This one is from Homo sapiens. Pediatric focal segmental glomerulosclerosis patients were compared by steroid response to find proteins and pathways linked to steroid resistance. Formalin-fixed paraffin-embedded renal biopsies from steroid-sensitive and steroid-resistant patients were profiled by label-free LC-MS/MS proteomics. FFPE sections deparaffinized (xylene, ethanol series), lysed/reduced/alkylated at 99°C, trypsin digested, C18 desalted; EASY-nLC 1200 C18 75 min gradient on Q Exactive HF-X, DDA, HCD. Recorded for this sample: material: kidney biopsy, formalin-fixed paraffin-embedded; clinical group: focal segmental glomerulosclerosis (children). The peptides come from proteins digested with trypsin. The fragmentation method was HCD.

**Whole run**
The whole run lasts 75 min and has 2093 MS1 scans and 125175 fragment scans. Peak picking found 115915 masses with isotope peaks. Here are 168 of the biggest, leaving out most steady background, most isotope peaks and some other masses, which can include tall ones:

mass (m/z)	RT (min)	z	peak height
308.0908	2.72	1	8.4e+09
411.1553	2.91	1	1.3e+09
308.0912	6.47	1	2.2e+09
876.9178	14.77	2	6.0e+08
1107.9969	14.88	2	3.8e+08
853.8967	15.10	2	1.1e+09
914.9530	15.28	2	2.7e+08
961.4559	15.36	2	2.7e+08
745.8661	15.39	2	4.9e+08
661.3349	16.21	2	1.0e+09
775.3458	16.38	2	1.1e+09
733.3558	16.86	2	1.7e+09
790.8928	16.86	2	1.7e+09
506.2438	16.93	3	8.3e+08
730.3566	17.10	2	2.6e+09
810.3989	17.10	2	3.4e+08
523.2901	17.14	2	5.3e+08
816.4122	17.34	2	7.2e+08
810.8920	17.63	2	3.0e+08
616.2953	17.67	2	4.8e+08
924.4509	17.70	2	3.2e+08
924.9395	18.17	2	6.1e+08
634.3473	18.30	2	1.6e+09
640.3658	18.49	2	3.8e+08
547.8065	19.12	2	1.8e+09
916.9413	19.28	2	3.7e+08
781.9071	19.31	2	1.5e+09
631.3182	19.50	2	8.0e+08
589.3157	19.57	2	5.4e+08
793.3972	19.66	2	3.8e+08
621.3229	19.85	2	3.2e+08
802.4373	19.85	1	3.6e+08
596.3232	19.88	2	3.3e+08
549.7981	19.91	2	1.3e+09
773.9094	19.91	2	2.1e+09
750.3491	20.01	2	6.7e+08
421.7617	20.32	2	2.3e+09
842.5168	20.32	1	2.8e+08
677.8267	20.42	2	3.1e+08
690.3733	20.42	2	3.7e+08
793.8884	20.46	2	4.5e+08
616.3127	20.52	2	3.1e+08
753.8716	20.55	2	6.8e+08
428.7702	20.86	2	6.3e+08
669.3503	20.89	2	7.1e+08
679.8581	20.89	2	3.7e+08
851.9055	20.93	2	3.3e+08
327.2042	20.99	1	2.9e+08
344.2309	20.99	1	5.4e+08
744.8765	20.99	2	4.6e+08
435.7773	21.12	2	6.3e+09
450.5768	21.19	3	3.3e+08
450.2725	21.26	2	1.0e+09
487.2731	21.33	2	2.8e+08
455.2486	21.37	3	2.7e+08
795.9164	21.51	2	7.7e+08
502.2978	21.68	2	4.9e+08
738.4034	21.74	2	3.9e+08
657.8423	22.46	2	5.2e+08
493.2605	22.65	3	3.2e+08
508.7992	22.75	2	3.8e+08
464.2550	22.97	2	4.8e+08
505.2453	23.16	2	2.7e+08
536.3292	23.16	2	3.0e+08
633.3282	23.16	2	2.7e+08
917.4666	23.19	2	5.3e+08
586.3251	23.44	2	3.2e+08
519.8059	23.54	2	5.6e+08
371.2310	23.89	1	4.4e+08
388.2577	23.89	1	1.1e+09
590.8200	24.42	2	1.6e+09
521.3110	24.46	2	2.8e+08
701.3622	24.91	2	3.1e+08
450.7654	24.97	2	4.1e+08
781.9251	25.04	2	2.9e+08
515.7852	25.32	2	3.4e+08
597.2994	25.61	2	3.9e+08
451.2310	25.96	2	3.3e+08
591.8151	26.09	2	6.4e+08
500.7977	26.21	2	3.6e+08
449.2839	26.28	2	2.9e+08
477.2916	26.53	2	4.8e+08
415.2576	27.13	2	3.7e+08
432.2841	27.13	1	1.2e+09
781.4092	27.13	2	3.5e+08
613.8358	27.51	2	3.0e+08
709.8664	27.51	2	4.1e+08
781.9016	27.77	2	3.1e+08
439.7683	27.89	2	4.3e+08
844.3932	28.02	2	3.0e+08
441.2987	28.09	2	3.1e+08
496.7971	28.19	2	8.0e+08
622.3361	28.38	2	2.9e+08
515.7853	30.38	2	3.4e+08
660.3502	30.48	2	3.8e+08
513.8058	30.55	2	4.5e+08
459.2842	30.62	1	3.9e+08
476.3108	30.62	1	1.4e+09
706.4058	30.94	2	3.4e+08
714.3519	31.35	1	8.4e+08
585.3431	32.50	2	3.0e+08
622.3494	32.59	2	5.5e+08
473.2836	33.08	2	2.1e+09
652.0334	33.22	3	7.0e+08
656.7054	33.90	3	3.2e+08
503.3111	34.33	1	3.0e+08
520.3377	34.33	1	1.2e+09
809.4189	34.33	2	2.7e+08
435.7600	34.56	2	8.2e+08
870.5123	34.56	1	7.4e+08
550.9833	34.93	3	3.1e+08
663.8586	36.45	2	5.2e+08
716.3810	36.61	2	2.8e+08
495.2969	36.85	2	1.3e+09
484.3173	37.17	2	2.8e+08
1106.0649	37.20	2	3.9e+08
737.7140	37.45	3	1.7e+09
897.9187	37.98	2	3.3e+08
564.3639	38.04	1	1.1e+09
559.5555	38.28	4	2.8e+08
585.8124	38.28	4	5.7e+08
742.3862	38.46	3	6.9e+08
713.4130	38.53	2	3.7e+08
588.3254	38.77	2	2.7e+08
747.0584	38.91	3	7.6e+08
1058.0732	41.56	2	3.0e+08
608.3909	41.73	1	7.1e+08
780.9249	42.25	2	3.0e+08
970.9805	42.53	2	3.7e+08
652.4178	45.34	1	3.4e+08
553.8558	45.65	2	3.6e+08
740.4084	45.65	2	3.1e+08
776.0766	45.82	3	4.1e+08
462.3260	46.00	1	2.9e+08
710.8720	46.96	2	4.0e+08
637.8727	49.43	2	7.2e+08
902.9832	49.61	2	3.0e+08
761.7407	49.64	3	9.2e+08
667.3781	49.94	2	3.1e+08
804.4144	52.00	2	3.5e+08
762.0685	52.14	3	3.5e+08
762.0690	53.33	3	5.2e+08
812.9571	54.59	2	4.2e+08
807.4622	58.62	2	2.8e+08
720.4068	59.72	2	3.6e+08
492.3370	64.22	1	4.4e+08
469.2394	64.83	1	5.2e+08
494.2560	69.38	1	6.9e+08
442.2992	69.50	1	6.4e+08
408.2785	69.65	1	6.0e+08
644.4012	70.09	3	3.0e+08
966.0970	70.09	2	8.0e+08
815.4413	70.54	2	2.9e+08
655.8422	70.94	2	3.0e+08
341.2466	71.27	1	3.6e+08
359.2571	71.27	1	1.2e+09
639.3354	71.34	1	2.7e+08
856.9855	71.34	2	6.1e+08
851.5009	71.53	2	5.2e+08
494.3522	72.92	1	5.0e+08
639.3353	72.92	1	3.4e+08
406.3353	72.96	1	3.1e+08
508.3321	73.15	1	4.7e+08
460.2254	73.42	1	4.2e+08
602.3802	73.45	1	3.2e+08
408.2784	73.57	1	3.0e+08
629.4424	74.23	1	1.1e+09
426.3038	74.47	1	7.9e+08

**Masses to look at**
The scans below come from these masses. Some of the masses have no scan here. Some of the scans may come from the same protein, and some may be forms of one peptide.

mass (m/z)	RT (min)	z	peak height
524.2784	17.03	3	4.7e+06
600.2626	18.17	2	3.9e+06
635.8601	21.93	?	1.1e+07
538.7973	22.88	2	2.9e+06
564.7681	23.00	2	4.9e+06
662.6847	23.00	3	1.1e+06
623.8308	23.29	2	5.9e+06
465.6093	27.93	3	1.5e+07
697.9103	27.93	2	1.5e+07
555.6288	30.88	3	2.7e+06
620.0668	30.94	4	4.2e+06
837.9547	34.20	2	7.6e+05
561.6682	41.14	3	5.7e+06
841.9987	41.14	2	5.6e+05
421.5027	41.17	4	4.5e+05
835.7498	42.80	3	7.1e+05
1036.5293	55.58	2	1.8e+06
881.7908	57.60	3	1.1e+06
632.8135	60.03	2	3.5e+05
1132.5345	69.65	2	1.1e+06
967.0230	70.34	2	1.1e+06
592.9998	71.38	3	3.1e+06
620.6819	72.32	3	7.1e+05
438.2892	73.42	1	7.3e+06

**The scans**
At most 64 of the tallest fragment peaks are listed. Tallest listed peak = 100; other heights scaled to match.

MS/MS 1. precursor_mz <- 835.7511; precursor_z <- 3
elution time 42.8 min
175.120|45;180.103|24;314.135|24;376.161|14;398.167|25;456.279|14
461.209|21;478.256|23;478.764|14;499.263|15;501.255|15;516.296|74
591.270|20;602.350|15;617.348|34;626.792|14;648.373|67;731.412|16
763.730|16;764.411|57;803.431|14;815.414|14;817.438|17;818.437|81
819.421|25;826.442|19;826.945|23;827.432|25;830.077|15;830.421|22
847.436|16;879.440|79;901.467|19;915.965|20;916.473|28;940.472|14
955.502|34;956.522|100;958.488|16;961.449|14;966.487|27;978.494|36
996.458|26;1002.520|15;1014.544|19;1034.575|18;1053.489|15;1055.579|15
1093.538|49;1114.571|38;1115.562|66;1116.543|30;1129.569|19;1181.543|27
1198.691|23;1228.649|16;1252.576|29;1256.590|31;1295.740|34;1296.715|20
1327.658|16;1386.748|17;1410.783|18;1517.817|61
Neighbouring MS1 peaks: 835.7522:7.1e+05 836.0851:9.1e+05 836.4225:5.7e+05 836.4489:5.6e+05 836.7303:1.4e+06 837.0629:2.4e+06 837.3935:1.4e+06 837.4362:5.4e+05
Marked peaks: y1 +R (175.12), y6 (731.41), y7 +S (818.44), y8 +H (955.50), y8++ (478.26), y14++ (847.44), y15++ +H (915.97), y16++ +T (966.49), y19+++ +PFL (763.73), b3 +[Formyl]-TSP (314.14), b4 +F (461.21), b8 (940.47), b19++ (1116.54), prec-NH3+++ (830.08), y15++ isotope (916.47)
Shortlist:
1) [Formyl]-TSPFLTHQVFNSYHSETNIVR [outside chance]
Source protein: Glycine dehydrogenase (decarboxylating), mitochondrial (GLDC, P23378), if the peptide is right

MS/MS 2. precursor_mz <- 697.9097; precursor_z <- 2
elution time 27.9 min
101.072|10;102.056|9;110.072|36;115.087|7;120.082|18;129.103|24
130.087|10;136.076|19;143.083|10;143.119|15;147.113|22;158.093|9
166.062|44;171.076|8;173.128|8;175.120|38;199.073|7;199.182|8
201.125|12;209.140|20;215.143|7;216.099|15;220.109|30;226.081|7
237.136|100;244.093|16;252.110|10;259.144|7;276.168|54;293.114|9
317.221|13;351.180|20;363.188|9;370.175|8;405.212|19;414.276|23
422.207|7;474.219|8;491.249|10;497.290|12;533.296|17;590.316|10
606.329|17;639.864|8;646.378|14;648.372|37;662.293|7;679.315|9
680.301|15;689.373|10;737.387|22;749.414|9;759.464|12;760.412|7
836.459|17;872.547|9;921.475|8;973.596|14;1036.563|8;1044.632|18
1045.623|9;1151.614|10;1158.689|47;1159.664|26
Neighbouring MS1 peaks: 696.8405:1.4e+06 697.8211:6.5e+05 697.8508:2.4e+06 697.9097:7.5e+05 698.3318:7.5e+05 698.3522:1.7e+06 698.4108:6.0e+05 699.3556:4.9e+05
Marked peaks: y1 +K (147.11), y3 +GL (317.22), y5 +SE (533.30), y6 +L (646.38), y7 +I (759.46), y8 +L (872.55), y9 +T (973.60), y10 +A (1044.63), y11 +N (1158.69), y12++ +H (648.37), b2 +VH (237.14), b3 +N (351.18), y1-H2O (129.10), y1-NH3 (130.09), y12-NH3++ (639.86), a2 (209.14), immonium E (102.06), immonium H (110.07)
Shortlist:
1) VHNATLILSEGLK [secure]
Source protein: Glycine dehydrogenase (decarboxylating), mitochondrial (GLDC, P23378)
Probably mixed in: NEDSLVFVQTDK (2+), giving b2 (244.09), y3 (363.19), y4 (491.25), y5 (590.32), y6 (737.39), y7 (836.46)

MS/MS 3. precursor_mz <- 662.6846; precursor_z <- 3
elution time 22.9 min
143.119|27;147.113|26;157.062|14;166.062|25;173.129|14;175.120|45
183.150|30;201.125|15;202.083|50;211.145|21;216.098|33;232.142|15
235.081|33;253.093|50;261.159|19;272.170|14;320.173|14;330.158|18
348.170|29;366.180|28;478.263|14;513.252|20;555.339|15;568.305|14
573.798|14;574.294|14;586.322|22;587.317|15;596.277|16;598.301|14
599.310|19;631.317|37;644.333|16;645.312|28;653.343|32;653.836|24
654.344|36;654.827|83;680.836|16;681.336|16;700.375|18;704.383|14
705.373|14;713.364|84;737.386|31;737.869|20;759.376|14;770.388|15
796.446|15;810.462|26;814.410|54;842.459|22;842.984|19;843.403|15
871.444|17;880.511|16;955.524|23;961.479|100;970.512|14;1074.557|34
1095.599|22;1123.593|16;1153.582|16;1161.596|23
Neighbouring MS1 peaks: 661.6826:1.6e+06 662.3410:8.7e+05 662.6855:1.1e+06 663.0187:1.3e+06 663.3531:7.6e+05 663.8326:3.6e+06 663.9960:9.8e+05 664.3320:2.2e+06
Marked peaks: no assignments
Shortlist: no reliable match

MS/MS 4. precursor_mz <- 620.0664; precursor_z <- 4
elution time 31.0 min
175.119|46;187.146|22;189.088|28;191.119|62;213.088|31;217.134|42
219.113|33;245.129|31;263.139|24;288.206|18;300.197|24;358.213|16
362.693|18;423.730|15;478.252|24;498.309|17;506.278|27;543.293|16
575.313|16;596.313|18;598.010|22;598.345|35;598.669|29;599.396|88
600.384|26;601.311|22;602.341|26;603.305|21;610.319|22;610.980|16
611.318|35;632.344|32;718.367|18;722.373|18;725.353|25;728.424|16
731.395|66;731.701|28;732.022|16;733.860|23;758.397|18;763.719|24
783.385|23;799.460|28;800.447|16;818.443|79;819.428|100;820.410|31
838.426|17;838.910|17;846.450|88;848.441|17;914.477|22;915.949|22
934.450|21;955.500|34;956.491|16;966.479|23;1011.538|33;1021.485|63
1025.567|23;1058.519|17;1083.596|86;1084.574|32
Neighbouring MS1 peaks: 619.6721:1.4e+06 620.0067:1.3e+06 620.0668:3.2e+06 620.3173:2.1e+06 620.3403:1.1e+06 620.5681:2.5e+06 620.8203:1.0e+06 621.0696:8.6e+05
Marked peaks: y1 +R (175.12), y6 (731.40), y7 +S (818.44), y8 +H (955.50), y8++ (478.25), y10++ +SY (603.31), y12++ +FN (733.86), y13++ +V (783.39), y15++ +HQ (915.95), y16++ +T (966.48), y19+++ +PFL (763.72), b2 +TS (189.09), b9 (1011.54), y12-NH3++ (725.35), y14-H2O++ (838.43), y14-NH3++ (838.91), internal PFL (358.21)
Shortlist:
1) TSPFLTHQVFNSYHSETNIVR [secure]
Source protein: Glycine dehydrogenase (decarboxylating), mitochondrial (GLDC, P23378)
Probably mixed in: AFSDPFVEAEK (2+), giving b2 (219.11), y6 (722.37), y7 (819.43), y8 (934.45), y9 (1021.49)

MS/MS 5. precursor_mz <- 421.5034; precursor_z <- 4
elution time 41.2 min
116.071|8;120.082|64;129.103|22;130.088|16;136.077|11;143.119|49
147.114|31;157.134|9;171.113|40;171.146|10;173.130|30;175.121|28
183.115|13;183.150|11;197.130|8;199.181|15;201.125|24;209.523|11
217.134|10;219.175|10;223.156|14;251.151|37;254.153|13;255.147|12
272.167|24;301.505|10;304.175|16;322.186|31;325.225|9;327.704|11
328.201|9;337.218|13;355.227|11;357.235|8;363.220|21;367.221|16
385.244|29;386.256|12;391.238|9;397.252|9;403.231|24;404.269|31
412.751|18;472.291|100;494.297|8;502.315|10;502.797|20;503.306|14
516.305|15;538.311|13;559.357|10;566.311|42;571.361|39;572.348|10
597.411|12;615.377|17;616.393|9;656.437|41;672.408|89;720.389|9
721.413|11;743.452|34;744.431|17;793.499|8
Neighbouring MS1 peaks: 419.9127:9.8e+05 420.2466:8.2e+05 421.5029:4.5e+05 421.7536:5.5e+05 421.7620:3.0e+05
Marked peaks: y1 +K (147.11), y6 (656.44), y7 +H (793.50), y7++ (397.25), y9++ +PN (502.80), b2 +HL (251.15), b3 +A (322.19), b5 +PF (566.31), y1-H2O (129.10), y1-NH3 (130.09), b3-H2O (304.18), a2 (223.16), immonium F (120.08)
Shortlist:
1) HLAPFLPNHPVISLK [secure]
Source protein: Glycine dehydrogenase (decarboxylating), mitochondrial (GLDC, P23378)

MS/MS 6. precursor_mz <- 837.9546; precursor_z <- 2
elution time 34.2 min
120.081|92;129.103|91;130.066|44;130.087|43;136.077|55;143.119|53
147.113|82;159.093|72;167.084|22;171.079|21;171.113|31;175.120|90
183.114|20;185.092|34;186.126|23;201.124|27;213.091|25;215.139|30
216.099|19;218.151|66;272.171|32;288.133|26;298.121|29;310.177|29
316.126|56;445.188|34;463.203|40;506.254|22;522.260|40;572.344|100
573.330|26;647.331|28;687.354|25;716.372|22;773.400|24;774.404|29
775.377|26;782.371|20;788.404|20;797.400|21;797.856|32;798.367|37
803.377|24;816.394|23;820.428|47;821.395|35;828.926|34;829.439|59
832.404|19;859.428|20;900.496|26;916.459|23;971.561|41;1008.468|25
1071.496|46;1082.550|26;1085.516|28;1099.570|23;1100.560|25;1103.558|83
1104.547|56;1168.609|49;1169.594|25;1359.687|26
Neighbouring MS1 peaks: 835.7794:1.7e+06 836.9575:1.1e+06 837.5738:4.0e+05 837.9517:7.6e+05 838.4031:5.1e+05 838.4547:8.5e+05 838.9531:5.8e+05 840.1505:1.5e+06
Marked peaks: y1 +K (147.11), y2 +A (218.15), y6 (572.34), y7 +D (687.35), y10 +AAK[Methyl] (971.56), b2 +EW (316.13), b3 +F (463.20), b6 +LQA (775.38), b9 +AK[Methyl]D (1103.56), y1-H2O (129.10), y1-NH3 (130.09), y2-NH3 (201.12), b2-H2O (298.12), b3-H2O (445.19), a2 (288.13), prec-H2O++ (828.93), prec-NH3++ (829.44), immonium F (120.08), immonium W (159.09)
Shortlist:
1) EWFLQAAK[Methyl]DPSAVAK [favoured]
2) EWFLQAAKD[Methyl]PSAVAK [outside chance]
Positional isomers that this scan does not fully resolve.
Source protein: Glucose-6-phosphate isomerase (GPI, P06744)

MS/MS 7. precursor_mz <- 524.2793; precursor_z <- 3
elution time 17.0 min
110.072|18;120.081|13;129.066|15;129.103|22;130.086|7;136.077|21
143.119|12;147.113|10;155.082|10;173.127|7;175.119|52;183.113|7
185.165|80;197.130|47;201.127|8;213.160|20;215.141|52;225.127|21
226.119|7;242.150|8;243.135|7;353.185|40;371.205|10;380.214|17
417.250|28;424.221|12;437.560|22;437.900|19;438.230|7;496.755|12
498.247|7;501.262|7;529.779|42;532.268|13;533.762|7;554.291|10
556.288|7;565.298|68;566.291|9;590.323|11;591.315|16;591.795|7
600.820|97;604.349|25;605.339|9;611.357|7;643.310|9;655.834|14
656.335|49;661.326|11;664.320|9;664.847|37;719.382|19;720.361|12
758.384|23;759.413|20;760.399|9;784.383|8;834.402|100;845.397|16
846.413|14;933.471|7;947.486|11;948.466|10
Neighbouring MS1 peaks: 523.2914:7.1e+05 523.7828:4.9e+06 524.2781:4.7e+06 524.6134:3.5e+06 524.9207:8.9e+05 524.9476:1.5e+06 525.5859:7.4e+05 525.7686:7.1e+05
Marked peaks: y1 +R (175.12), y3 +LE (417.25), y4 +D (532.27), y5 +E (661.33), y7 +SP (845.40), y8++ +K[Dimethyl] (501.26), y9++ +G (529.78), y10++ +A (565.30), y11++ +A (600.82), y12++ +Q (664.85), b2 +EL (243.14), y5-H2O (643.31), y10-H2O++ (556.29), y12-H2O++ (655.83), y12-NH3++ (656.34), b2-H2O (225.13), b3-H2O (353.19), b4-H2O (424.22), a2 (215.14), internal AG (129.07), internal LQ (242.15)
Shortlist:
1) ELQAAGK[Dimethyl]SPEDLER [probable]
Source protein: Glucose-6-phosphate isomerase (GPI, P06744)

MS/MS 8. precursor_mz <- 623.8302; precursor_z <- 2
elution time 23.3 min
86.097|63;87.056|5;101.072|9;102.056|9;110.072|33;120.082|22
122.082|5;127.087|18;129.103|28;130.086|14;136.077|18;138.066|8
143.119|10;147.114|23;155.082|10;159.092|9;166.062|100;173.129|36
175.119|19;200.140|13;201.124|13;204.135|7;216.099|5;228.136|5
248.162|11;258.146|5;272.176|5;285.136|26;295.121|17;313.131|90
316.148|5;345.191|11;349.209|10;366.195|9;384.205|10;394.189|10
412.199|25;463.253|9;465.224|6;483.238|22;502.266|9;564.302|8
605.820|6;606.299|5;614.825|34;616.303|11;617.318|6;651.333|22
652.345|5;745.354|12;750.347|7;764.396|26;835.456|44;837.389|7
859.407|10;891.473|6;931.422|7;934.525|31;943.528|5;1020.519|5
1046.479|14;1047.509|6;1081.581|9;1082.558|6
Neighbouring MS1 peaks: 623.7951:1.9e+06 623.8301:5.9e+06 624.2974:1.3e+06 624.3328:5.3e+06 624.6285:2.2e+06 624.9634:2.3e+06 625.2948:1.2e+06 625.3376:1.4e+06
Marked peaks: y1 +K (147.11), y2 +T (248.16), y3 +T (349.21), y4 +N (463.25), y5 +T (564.30), y6 +S (651.33), y8 +AL (835.46), y9 +V (934.53), y10 +F (1081.58), b1 +[Formyl]-H (166.06), b2 +F (313.13), b3 +V (412.20), b4 +A (483.24), y1-H2O (129.10), y1-NH3 (130.09), b2-H2O (295.12), b3-H2O (394.19), b4-H2O (465.22), a1 (138.07), a2 (285.14), a3 (384.21), prec-H2O++ (614.83), internal LS-CO (173.13), internal LS (201.12), internal TN (216.10), immonium L/I (86.10), immonium N (87.06), immonium H (110.07), immonium F (120.08)
Shortlist:
1) [Formyl]-HFVALSTNTTK [probable]
Source protein: Glucose-6-phosphate isomerase (GPI, P06744)

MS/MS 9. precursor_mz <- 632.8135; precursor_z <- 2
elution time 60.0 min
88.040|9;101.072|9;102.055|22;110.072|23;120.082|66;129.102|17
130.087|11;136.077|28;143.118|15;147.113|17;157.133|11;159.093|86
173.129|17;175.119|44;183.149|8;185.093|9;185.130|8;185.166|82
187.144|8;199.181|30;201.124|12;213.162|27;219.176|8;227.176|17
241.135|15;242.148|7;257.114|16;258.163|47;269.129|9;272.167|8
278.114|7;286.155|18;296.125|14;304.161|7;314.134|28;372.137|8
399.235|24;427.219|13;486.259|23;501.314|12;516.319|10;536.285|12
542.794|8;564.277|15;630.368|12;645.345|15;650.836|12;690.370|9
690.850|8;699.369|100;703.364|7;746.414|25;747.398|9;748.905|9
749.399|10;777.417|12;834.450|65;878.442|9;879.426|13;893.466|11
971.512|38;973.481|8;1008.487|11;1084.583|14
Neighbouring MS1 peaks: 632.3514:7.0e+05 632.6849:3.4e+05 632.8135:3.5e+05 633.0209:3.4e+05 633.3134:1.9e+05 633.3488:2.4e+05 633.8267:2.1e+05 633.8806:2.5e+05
Marked peaks: y1 +R (175.12), y2 +E (304.16), y4 +LV (516.32), y5 +E (645.35), y6 +T (746.41), y7 +F (893.47), y8 +D (1008.49), b2 +[Formyl]-VE (257.11), b3 +D (372.14), y2-H2O (286.16), immonium D (88.04), immonium E (102.06), immonium F (120.08)
Shortlist:
1) [Formyl]-VEDFTELVER [probable]
Source protein: Glycine dehydrogenase (decarboxylating), mitochondrial (GLDC, P23378)

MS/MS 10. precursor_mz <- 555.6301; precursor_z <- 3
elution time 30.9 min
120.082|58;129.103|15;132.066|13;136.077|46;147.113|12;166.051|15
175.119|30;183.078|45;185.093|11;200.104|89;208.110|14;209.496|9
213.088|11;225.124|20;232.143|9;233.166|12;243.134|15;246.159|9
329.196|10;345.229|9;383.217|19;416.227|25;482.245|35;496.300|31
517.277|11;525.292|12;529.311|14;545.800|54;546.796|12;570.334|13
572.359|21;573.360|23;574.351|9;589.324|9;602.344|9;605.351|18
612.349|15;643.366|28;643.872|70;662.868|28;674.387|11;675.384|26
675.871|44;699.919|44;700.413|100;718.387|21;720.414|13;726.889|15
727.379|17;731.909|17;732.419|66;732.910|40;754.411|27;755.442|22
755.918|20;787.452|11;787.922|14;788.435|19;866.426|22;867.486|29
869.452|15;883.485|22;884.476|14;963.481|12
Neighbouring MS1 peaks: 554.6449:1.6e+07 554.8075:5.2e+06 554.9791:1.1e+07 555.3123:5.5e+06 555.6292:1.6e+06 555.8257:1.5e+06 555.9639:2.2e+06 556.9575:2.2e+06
Marked peaks: y1 +R (175.12), y7++ (525.29), y8++ +Q (589.32), y9++ +F (662.87), y10++ +Q (726.89), y11+++ +P (517.28), b2 +DP (213.09), y10-NH3++ (718.39), b7-H2O (867.49), a2 (185.09), immonium F (120.08), immonium Y (136.08)
Shortlist:
1) DPQFQK[Dimethyl]LQQWYR [outside chance]
Source protein: Glucose-6-phosphate isomerase (GPI, P06744), if the peptide is right

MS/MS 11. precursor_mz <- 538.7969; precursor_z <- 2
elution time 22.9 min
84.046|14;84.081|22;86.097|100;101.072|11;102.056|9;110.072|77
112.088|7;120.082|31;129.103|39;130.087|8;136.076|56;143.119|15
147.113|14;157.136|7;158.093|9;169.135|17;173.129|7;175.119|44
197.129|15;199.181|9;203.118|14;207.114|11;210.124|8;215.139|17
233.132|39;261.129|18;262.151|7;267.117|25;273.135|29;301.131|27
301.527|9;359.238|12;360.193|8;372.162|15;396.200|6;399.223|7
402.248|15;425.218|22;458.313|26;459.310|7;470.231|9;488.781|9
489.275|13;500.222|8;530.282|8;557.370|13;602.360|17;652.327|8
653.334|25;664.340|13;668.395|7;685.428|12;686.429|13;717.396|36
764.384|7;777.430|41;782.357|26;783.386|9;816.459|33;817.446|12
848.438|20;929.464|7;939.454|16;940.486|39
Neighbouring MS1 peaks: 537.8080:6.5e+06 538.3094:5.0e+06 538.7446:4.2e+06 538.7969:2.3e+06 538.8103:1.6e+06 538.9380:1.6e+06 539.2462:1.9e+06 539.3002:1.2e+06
Marked peaks: y1 +R (175.12), y2 +S (262.15), y4 +AK[Formyl] (489.28), y5 +L (602.36), y6 +D (717.40), y7 +V (816.46), b2 +M[Oxidation]L (261.13), b3 +V (360.19), y1-NH3 (158.09), b2-CH4SO (197.13), a2 (233.13), prec-NH3++ (530.28), internal VDLA (399.22), immonium L/I (86.10), immonium R-NH3 (112.09)
Shortlist:
1) M[Oxidation]LVDLAK[Formyl]SR [probable]
Source protein: Glucose-6-phosphate isomerase (GPI, P06744)

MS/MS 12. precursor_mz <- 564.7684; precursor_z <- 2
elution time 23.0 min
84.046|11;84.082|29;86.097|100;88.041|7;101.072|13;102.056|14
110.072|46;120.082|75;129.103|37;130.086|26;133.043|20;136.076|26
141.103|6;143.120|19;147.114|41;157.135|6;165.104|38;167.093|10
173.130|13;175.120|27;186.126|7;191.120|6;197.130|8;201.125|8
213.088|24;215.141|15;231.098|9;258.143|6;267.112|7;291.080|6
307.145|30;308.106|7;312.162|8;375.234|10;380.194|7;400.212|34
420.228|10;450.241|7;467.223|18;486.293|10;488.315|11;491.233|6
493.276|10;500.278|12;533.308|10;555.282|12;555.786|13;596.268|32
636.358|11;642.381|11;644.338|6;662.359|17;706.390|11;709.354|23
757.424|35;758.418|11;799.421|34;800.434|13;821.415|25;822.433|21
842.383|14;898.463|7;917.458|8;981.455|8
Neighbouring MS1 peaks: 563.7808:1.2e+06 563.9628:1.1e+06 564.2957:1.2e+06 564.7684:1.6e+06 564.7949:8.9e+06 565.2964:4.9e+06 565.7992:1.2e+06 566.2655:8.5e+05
Marked peaks: y1 +R (175.12), y3 +SI (375.23), y4 +I (488.32), y6 +AM[Oxidation] (706.39), y7 +D (821.42), y8 +C[Carbamidomethyl] (981.46), y8++ (491.23), b2 +FC[Carbamidomethyl] (308.11), y7-CH4SO (757.42), immonium L/I (86.10), immonium D (88.04), immonium F (120.08), immonium C(cam) (133.04)
Shortlist:
1) FC[Carbamidomethyl]DAM[Oxidation]ISIR [secure]
Source protein: Glycine dehydrogenase (decarboxylating), mitochondrial (GLDC, P23378)

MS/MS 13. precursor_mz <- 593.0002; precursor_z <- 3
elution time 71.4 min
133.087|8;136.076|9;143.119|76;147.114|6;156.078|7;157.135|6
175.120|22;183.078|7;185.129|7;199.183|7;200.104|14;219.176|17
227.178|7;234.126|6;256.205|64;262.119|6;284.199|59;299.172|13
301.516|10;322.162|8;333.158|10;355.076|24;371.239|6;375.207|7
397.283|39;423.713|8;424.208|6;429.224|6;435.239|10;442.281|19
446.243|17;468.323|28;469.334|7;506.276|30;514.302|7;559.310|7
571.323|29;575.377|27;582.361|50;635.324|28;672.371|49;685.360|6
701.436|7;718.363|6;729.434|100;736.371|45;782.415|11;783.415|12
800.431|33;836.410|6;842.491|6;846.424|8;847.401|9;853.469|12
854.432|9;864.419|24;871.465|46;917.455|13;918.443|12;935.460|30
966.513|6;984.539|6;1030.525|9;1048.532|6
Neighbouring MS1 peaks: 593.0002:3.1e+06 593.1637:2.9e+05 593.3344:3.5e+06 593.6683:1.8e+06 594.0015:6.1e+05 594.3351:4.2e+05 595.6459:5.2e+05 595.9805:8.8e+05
Marked peaks: y1 +R (175.12), y2 +M[Oxidation] (322.16), y3 +L (435.24), y4 +A (506.28), y5 +E (635.32), y6 +T (736.37), y7 +Q (864.42), y8 +A (935.46), y9 +L (1048.53), b2 +[Carbamidomethyl]-IL (284.20), b3 +L (397.28), b4 +A (468.32), b5 +N (582.36), b6 +F (729.43), y3-CH4SO (371.24), y4-CH4SO (442.28), y5-CH4SO (571.32), y6-CH4SO (672.37), y6-H2O (718.36), y7-CH4SO (800.43), y7-H2O (846.42), y7-NH3 (847.40), y7-H2O++ (423.71), y7-NH3++ (424.21), y8-CH4SO (871.47), y8-H2O (917.46), y8-NH3 (918.44), y9-H2O (1030.53), a1 (143.12), a2 (256.21), a6 (701.44), internal LA-CO (157.14), internal LA (185.13), internal LL-CO (199.18), internal AQ (200.10), internal LL (227.18), internal NF-CO (234.13), internal NF (262.12), internal LAN (299.17), internal ANF (333.16), internal NFL (375.21), internal LANF (446.24)
Shortlist:
1) [Carbamidomethyl]-ILLANFLAQTEALM[Oxidation]R [favoured]
Source protein: Glucose-6-phosphate isomerase (GPI, P06744), if the peptide is right

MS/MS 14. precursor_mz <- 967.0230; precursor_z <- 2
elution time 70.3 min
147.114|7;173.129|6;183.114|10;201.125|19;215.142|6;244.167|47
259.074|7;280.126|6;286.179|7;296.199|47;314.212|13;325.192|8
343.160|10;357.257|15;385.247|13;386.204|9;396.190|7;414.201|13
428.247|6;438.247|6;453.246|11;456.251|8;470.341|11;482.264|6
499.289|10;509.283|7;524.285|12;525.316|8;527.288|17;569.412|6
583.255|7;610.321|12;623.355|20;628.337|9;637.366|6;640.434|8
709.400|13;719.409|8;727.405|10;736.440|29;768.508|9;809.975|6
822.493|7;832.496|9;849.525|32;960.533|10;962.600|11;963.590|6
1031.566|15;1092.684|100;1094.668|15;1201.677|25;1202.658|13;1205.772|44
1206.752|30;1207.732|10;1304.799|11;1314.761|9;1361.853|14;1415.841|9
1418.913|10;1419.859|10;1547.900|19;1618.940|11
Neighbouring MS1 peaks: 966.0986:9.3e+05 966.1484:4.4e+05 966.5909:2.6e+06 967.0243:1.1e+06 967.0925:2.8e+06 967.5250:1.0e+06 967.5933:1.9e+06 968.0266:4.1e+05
Marked peaks: y1 +K (147.11), y8 (960.53), y9 +A (1031.57), y11 +GL (1201.68), y12 +L (1314.76), y3-H2O (385.25), b2-H2O (259.07)
Shortlist:
1) EM[Oxidation]LQTLGLASIDELIE[Methyl]K [outside chance]
2) EM[Oxidation]LQTLGLASIDE[Methyl]LIEK [outside chance]
3) EM[Oxidation]LQTLGLASID[Methyl]ELIEK [outside chance]
Positional isomers that this scan does not fully resolve.
Source protein: Glycine dehydrogenase (decarboxylating), mitochondrial (GLDC, P23378), if the peptide is right

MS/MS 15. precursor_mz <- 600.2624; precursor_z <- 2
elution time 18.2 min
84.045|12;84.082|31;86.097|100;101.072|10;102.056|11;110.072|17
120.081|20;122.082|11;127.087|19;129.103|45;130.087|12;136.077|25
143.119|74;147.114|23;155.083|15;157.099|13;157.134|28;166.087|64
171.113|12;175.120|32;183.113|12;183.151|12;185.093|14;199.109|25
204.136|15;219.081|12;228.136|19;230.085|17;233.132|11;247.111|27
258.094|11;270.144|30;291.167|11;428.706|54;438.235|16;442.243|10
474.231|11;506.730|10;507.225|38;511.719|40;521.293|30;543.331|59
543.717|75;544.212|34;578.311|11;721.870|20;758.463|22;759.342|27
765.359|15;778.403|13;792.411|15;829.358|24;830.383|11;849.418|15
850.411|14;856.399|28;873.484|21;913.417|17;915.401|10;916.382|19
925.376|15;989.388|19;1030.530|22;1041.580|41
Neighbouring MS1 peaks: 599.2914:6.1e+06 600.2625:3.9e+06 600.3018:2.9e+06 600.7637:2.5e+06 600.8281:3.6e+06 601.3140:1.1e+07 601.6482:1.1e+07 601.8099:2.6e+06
Marked peaks: y1 +K (147.11), y2 +G (204.14), y3 +S (291.17), y4 +F (438.24), y9++ (543.72), y1-H2O (129.10), y1-NH3 (130.09), y8-CH4SO (925.38), y9-CH4SO++ (511.72), a2 (183.15), immonium E-H2O (84.05), immonium K-NH3 (84.08), immonium L/I (86.10), immonium E (102.06), immonium F (120.08)
Shortlist:
1) LPC[Carbamidomethyl]EM[Oxidation]DFSGK [secure]
Source protein: Glycine dehydrogenase (decarboxylating), mitochondrial (GLDC, P23378)

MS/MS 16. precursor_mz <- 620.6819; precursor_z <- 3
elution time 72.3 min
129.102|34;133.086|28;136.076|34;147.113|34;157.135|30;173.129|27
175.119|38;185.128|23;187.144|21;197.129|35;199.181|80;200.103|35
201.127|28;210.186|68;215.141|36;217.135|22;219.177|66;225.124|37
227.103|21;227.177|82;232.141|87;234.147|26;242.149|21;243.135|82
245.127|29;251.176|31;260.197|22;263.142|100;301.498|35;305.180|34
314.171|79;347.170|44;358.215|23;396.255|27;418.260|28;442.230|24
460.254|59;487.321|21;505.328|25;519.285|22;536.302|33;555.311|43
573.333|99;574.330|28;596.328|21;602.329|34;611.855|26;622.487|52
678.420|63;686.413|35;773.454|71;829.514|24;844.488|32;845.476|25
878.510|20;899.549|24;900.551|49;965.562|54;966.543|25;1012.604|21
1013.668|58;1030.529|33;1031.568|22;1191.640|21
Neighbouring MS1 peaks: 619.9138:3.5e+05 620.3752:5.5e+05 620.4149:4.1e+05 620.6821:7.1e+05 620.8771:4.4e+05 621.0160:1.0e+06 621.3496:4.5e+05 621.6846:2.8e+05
Marked peaks: y1 +K (147.11), y2 +S (234.15), y3 +A (305.18), y4 +I (418.26), y6 +FI (678.42), y7++ +L (396.26), y9 +SS (965.56), y11 +PE (1191.64), y11++ (596.33), b2 +[Formyl]-TL (243.14), b3 +A (314.17), b4 +Q (442.23), b5 +L (555.31), y1-H2O (129.10), y4-NH3++ (201.13), b2-H2O (225.12), a2 (215.14)
Shortlist:
1) [Formyl]-TLAQLNPESSLFIIASK [probable]
Source protein: Glucose-6-phosphate isomerase (GPI, P06744)

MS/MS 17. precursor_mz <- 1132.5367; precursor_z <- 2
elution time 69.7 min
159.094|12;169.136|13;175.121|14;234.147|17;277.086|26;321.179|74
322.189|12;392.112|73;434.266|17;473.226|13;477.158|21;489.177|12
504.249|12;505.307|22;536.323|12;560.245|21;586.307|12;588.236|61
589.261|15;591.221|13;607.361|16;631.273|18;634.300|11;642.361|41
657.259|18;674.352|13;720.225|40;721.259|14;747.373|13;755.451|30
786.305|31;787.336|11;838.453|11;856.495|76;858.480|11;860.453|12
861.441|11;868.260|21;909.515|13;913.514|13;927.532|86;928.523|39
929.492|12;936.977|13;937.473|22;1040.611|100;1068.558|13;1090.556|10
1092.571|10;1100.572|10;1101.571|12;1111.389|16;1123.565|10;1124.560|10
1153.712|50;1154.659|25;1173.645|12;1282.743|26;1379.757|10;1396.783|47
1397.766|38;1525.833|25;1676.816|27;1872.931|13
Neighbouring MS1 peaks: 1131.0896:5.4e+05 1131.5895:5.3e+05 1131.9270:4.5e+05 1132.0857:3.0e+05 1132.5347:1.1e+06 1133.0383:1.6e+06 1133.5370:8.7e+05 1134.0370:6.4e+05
Marked peaks: y2 +SK (234.15), y3 +S (321.18), y4 +I (434.27), y5 +A (505.31), y6 +H (642.36), y7 +L (755.45), y8 +T (856.50), y9 +A (927.53), y10 +L (1040.61), y11 +I (1153.71), y12 +E (1282.74), y13 +N (1396.78), y14 +E (1525.83), y15 +C[Trioxidation] (1676.82), y17 +PV (1872.93), y17++ (936.98), b2 +M[Oxidation]E (277.09), b3 +D (392.11), b5 +PV (588.24), b7 +C[Trioxidation]E (868.26), y9-H2O (909.52), y13-NH3 (1379.76), a5 (560.25), internal LHA (322.19), y17++ isotope (937.47)
Shortlist:
1) M[Oxidation]EDPVC[Trioxidation]ENEILATLHAISSK [probable]
Source protein: Glycine dehydrogenase (decarboxylating), mitochondrial (GLDC, P23378)

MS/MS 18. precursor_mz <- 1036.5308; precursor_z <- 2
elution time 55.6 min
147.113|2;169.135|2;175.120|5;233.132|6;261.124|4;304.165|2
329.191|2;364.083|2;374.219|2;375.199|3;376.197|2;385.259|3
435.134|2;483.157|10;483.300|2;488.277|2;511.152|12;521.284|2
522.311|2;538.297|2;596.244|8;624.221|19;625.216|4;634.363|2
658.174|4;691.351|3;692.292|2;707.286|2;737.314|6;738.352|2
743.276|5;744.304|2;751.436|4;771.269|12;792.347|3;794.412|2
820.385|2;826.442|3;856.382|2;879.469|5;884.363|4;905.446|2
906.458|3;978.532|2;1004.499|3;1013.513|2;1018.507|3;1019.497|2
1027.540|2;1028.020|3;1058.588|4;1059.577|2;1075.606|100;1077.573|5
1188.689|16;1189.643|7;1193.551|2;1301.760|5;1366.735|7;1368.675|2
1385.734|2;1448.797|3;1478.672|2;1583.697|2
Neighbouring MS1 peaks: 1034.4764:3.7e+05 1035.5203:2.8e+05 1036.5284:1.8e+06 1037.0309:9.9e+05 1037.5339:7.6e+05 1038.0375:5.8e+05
Marked peaks: y1 +R (175.12), y3 +PI (385.26), y4 +H (522.31), y7 +QTQ (879.47), y8 +V (978.53), y9 +P (1075.61), y9++ (538.30), y10 +I (1188.69), y11 +L (1301.76), y15++ (906.46), b2 +M[Oxidation]I (261.12), b6 (771.27), b7 +L (884.36), b10 +IPV (1193.55), y9-NH3 (1058.59), a2 (233.13), a6 (743.28), prec-NH3++ (1028.02), internal PVQTQH (691.35), internal PC[Trioxidation]DFLI (737.31)
Shortlist:
1) M[Oxidation]IPC[Trioxidation]DFLIPVQTQHPIR [probable]
Source protein: Glucose-6-phosphate isomerase (GPI, P06744)

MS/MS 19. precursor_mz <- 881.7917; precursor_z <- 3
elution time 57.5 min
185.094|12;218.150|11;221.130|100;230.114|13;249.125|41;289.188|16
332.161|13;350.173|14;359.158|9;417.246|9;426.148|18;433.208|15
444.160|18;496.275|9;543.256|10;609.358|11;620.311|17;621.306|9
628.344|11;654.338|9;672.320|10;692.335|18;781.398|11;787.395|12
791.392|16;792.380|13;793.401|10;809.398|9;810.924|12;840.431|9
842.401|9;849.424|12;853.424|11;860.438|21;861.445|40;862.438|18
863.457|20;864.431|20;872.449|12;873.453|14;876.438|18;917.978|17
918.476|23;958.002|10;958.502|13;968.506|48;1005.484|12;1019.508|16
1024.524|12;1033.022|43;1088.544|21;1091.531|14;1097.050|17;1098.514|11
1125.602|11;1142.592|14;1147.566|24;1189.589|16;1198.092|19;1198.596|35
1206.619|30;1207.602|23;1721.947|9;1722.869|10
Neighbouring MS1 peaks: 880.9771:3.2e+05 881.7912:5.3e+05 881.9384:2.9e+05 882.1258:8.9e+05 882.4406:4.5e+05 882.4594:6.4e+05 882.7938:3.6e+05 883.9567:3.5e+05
Marked peaks: y2 +AK (218.15), y3 +A (289.19), y4 +Q (417.25), y14++ (810.92), y15++ +T (861.45), y16++ +I (917.98), y17++ +T (968.51), y18++ +E (1033.02), y19++ +Q (1097.05), y20++ +T (1147.57), y21++ +T (1198.09), b2 +TF (249.13), b3 +T (350.17), y18-NH3++ (1024.52), y19-NH3++ (1088.54), y21-NH3++ (1189.59), b3-H2O (332.16), b4-H2O (433.21), b9-H2O (1005.48), a2 (221.13), internal TQ (230.11), internal TQE (359.16), y16++ isotope (918.48), y21++ isotope (1198.60)
Shortlist:
1) TFTTQETITNAETAK[Methyl]EWFLQAAK [uncertain]
2) TFTTQETITNAETAKE[Methyl]WFLQAAK [outside chance]
3) TFTTQETITNAE[Methyl]TAKEWFLQAAK [outside chance]
Positional isomers that this scan does not fully resolve.
Source protein: Glucose-6-phosphate isomerase (GPI, P06744)

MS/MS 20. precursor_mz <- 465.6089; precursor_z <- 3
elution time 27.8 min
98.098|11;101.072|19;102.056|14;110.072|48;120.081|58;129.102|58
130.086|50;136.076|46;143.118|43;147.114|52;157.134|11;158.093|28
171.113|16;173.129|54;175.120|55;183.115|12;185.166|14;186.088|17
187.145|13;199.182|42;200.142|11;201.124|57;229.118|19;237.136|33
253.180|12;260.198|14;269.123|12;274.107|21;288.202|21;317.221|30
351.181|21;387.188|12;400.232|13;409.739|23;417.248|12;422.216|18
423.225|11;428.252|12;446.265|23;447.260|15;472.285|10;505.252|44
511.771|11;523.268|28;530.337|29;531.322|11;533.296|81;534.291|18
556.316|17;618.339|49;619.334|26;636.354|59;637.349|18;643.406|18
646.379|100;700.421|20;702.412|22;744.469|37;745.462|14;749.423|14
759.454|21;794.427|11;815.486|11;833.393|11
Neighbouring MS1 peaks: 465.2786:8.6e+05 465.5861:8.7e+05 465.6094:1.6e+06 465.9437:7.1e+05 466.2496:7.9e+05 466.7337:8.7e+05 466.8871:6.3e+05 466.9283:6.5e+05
Same neutral mass as scan 2, at another charge and at about the same time. Recurring here: that scan's b2, b3, y1, y3, y5, y6 and y7.
Marked peaks: y1 +K (147.11), y2 +L (260.20), y3 +G (317.22), y4 +E (446.27), y5 +S (533.30), y6 +L (646.38), y7 +I (759.45), b2 +VH (237.14), b3 +N (351.18), b4 +A (422.22), b5 +T (523.27), b6 +L (636.35), b7 +I (749.42), y1-H2O (129.10), y1-NH3 (130.09), y4-H2O (428.25), b5-H2O (505.25), b6-H2O (618.34), b6-NH3 (619.33), internal GL-CO (143.12), internal NA-CO (158.09), internal GL (171.11), internal LS-CO (173.13), internal LS-H2O (183.12), internal NA (186.09), internal LS (201.12), internal SEG (274.11), internal LSEG (387.19), immonium E (102.06), immonium H (110.07)
Shortlist:
1) VHNATLILSEGLK [secure]
Source protein: Glycine dehydrogenase (decarboxylating), mitochondrial (GLDC, P23378)

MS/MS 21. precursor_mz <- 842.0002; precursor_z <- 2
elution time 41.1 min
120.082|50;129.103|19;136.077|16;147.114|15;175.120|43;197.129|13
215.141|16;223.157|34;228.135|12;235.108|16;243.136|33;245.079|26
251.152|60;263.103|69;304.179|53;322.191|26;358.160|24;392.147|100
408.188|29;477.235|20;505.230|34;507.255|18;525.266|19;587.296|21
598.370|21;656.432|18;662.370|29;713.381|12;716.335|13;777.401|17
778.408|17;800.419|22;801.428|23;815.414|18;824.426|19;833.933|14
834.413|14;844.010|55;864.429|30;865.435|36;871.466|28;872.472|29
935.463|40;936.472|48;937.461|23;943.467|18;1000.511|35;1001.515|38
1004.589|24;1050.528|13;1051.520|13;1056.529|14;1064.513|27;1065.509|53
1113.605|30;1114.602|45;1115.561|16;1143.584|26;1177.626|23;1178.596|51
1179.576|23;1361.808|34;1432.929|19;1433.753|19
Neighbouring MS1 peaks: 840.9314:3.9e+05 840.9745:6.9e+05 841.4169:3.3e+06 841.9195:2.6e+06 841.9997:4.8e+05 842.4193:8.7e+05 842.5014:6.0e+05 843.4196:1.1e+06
Same neutral mass as scan 5, at another charge and at about the same time. The peaks in common include that scan's b2, b3, y1 and y6.
Marked peaks: y1 +K (147.11), y6 (656.43), y9 +PNH (1004.59), y12 +PFL (1361.81), b2 +HL (251.15), b3 +A (322.19), y1-H2O (129.10), b3-H2O (304.18), b8-H2O (872.47), a2 (223.16), immonium F (120.08)
Shortlist:
1) HLAPFLPNHPVISLK [probable]
Source protein: Glycine dehydrogenase (decarboxylating), mitochondrial (GLDC, P23378)
Probably mixed in: FDEILEASDGIM[Oxidation]VAR (2+), giving y1 (175.12), b2 (263.10), b3 (392.15), b4 (505.23), y6 (662.37), y7 (777.40), y8 (864.43), y9 (935.46), y10 (1064.51)

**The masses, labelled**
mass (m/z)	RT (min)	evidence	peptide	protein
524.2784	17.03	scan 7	ELQAAGK[Dimethyl]SPEDLER	GPI
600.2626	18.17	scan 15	LPC[Carbamidomethyl]EM[Oxidation]DFSGK	GLDC
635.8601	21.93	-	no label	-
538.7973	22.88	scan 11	M[Oxidation]LVDLAK[Formyl]SR	GPI
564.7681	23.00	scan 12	FC[Carbamidomethyl]DAM[Oxidation]ISIR	GLDC
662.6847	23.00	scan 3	no label	-
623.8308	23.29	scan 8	[Formyl]-HFVALSTNTTK	GPI
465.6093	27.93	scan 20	VHNATLILSEGLK	GLDC
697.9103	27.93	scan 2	VHNATLILSEGLK	GLDC
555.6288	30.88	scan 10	DPQFQK[Dimethyl]LQQWYR (only a guess)	GPI, if the peptide is right
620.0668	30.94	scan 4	TSPFLTHQVFNSYHSETNIVR	GLDC
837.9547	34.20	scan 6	EWFLQAAK[Methyl]DPSAVAK (site uncertain)	GPI
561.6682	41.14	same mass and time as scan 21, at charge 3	HLAPFLPNHPVISLK	GLDC
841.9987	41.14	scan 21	HLAPFLPNHPVISLK	GLDC
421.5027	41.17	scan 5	HLAPFLPNHPVISLK	GLDC
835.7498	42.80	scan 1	[Formyl]-TSPFLTHQVFNSYHSETNIVR (only a guess)	GLDC, if the peptide is right
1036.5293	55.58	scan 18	M[Oxidation]IPC[Trioxidation]DFLIPVQTQHPIR	GPI
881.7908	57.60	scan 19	TFTTQETITNAETAK[Methyl]EWFLQAAK (site uncertain)	GPI
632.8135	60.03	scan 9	[Formyl]-VEDFTELVER	GLDC
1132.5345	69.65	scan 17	M[Oxidation]EDPVC[Trioxidation]ENEILATLHAISSK	GLDC
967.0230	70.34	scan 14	EM[Oxidation]LQTLGLASIDELIE[Methyl]K (only a guess)	GLDC, if the peptide is right
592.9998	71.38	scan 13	[Carbamidomethyl]-ILLANFLAQTEALM[Oxidation]R (uncertain)	GPI, if the peptide is right
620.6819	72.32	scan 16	[Formyl]-TLAQLNPESSLFIIASK	GPI
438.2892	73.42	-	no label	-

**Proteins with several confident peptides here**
- Scans 2, 4, 5, 9, 12, 15, 17, 20 and 21: 7 peptides of Glycine dehydrogenase (decarboxylating), mitochondrial (GLDC, P23378). These scans cover residues 107-126, 248-257, 273-282, 411-423, 516-536, 775-789 and 919-927 of its 1020 residues. Scans 1 and 14 may belong here too.
- Scans 6, 7, 8, 11, 16, 18 and 19: 7 peptides of Glucose-6-phosphate isomerase (GPI, P06744). These scans cover residues 67-75, 195-252, 401-417 and 448-461 of its 558 residues. Scans 10 and 13 may belong here too.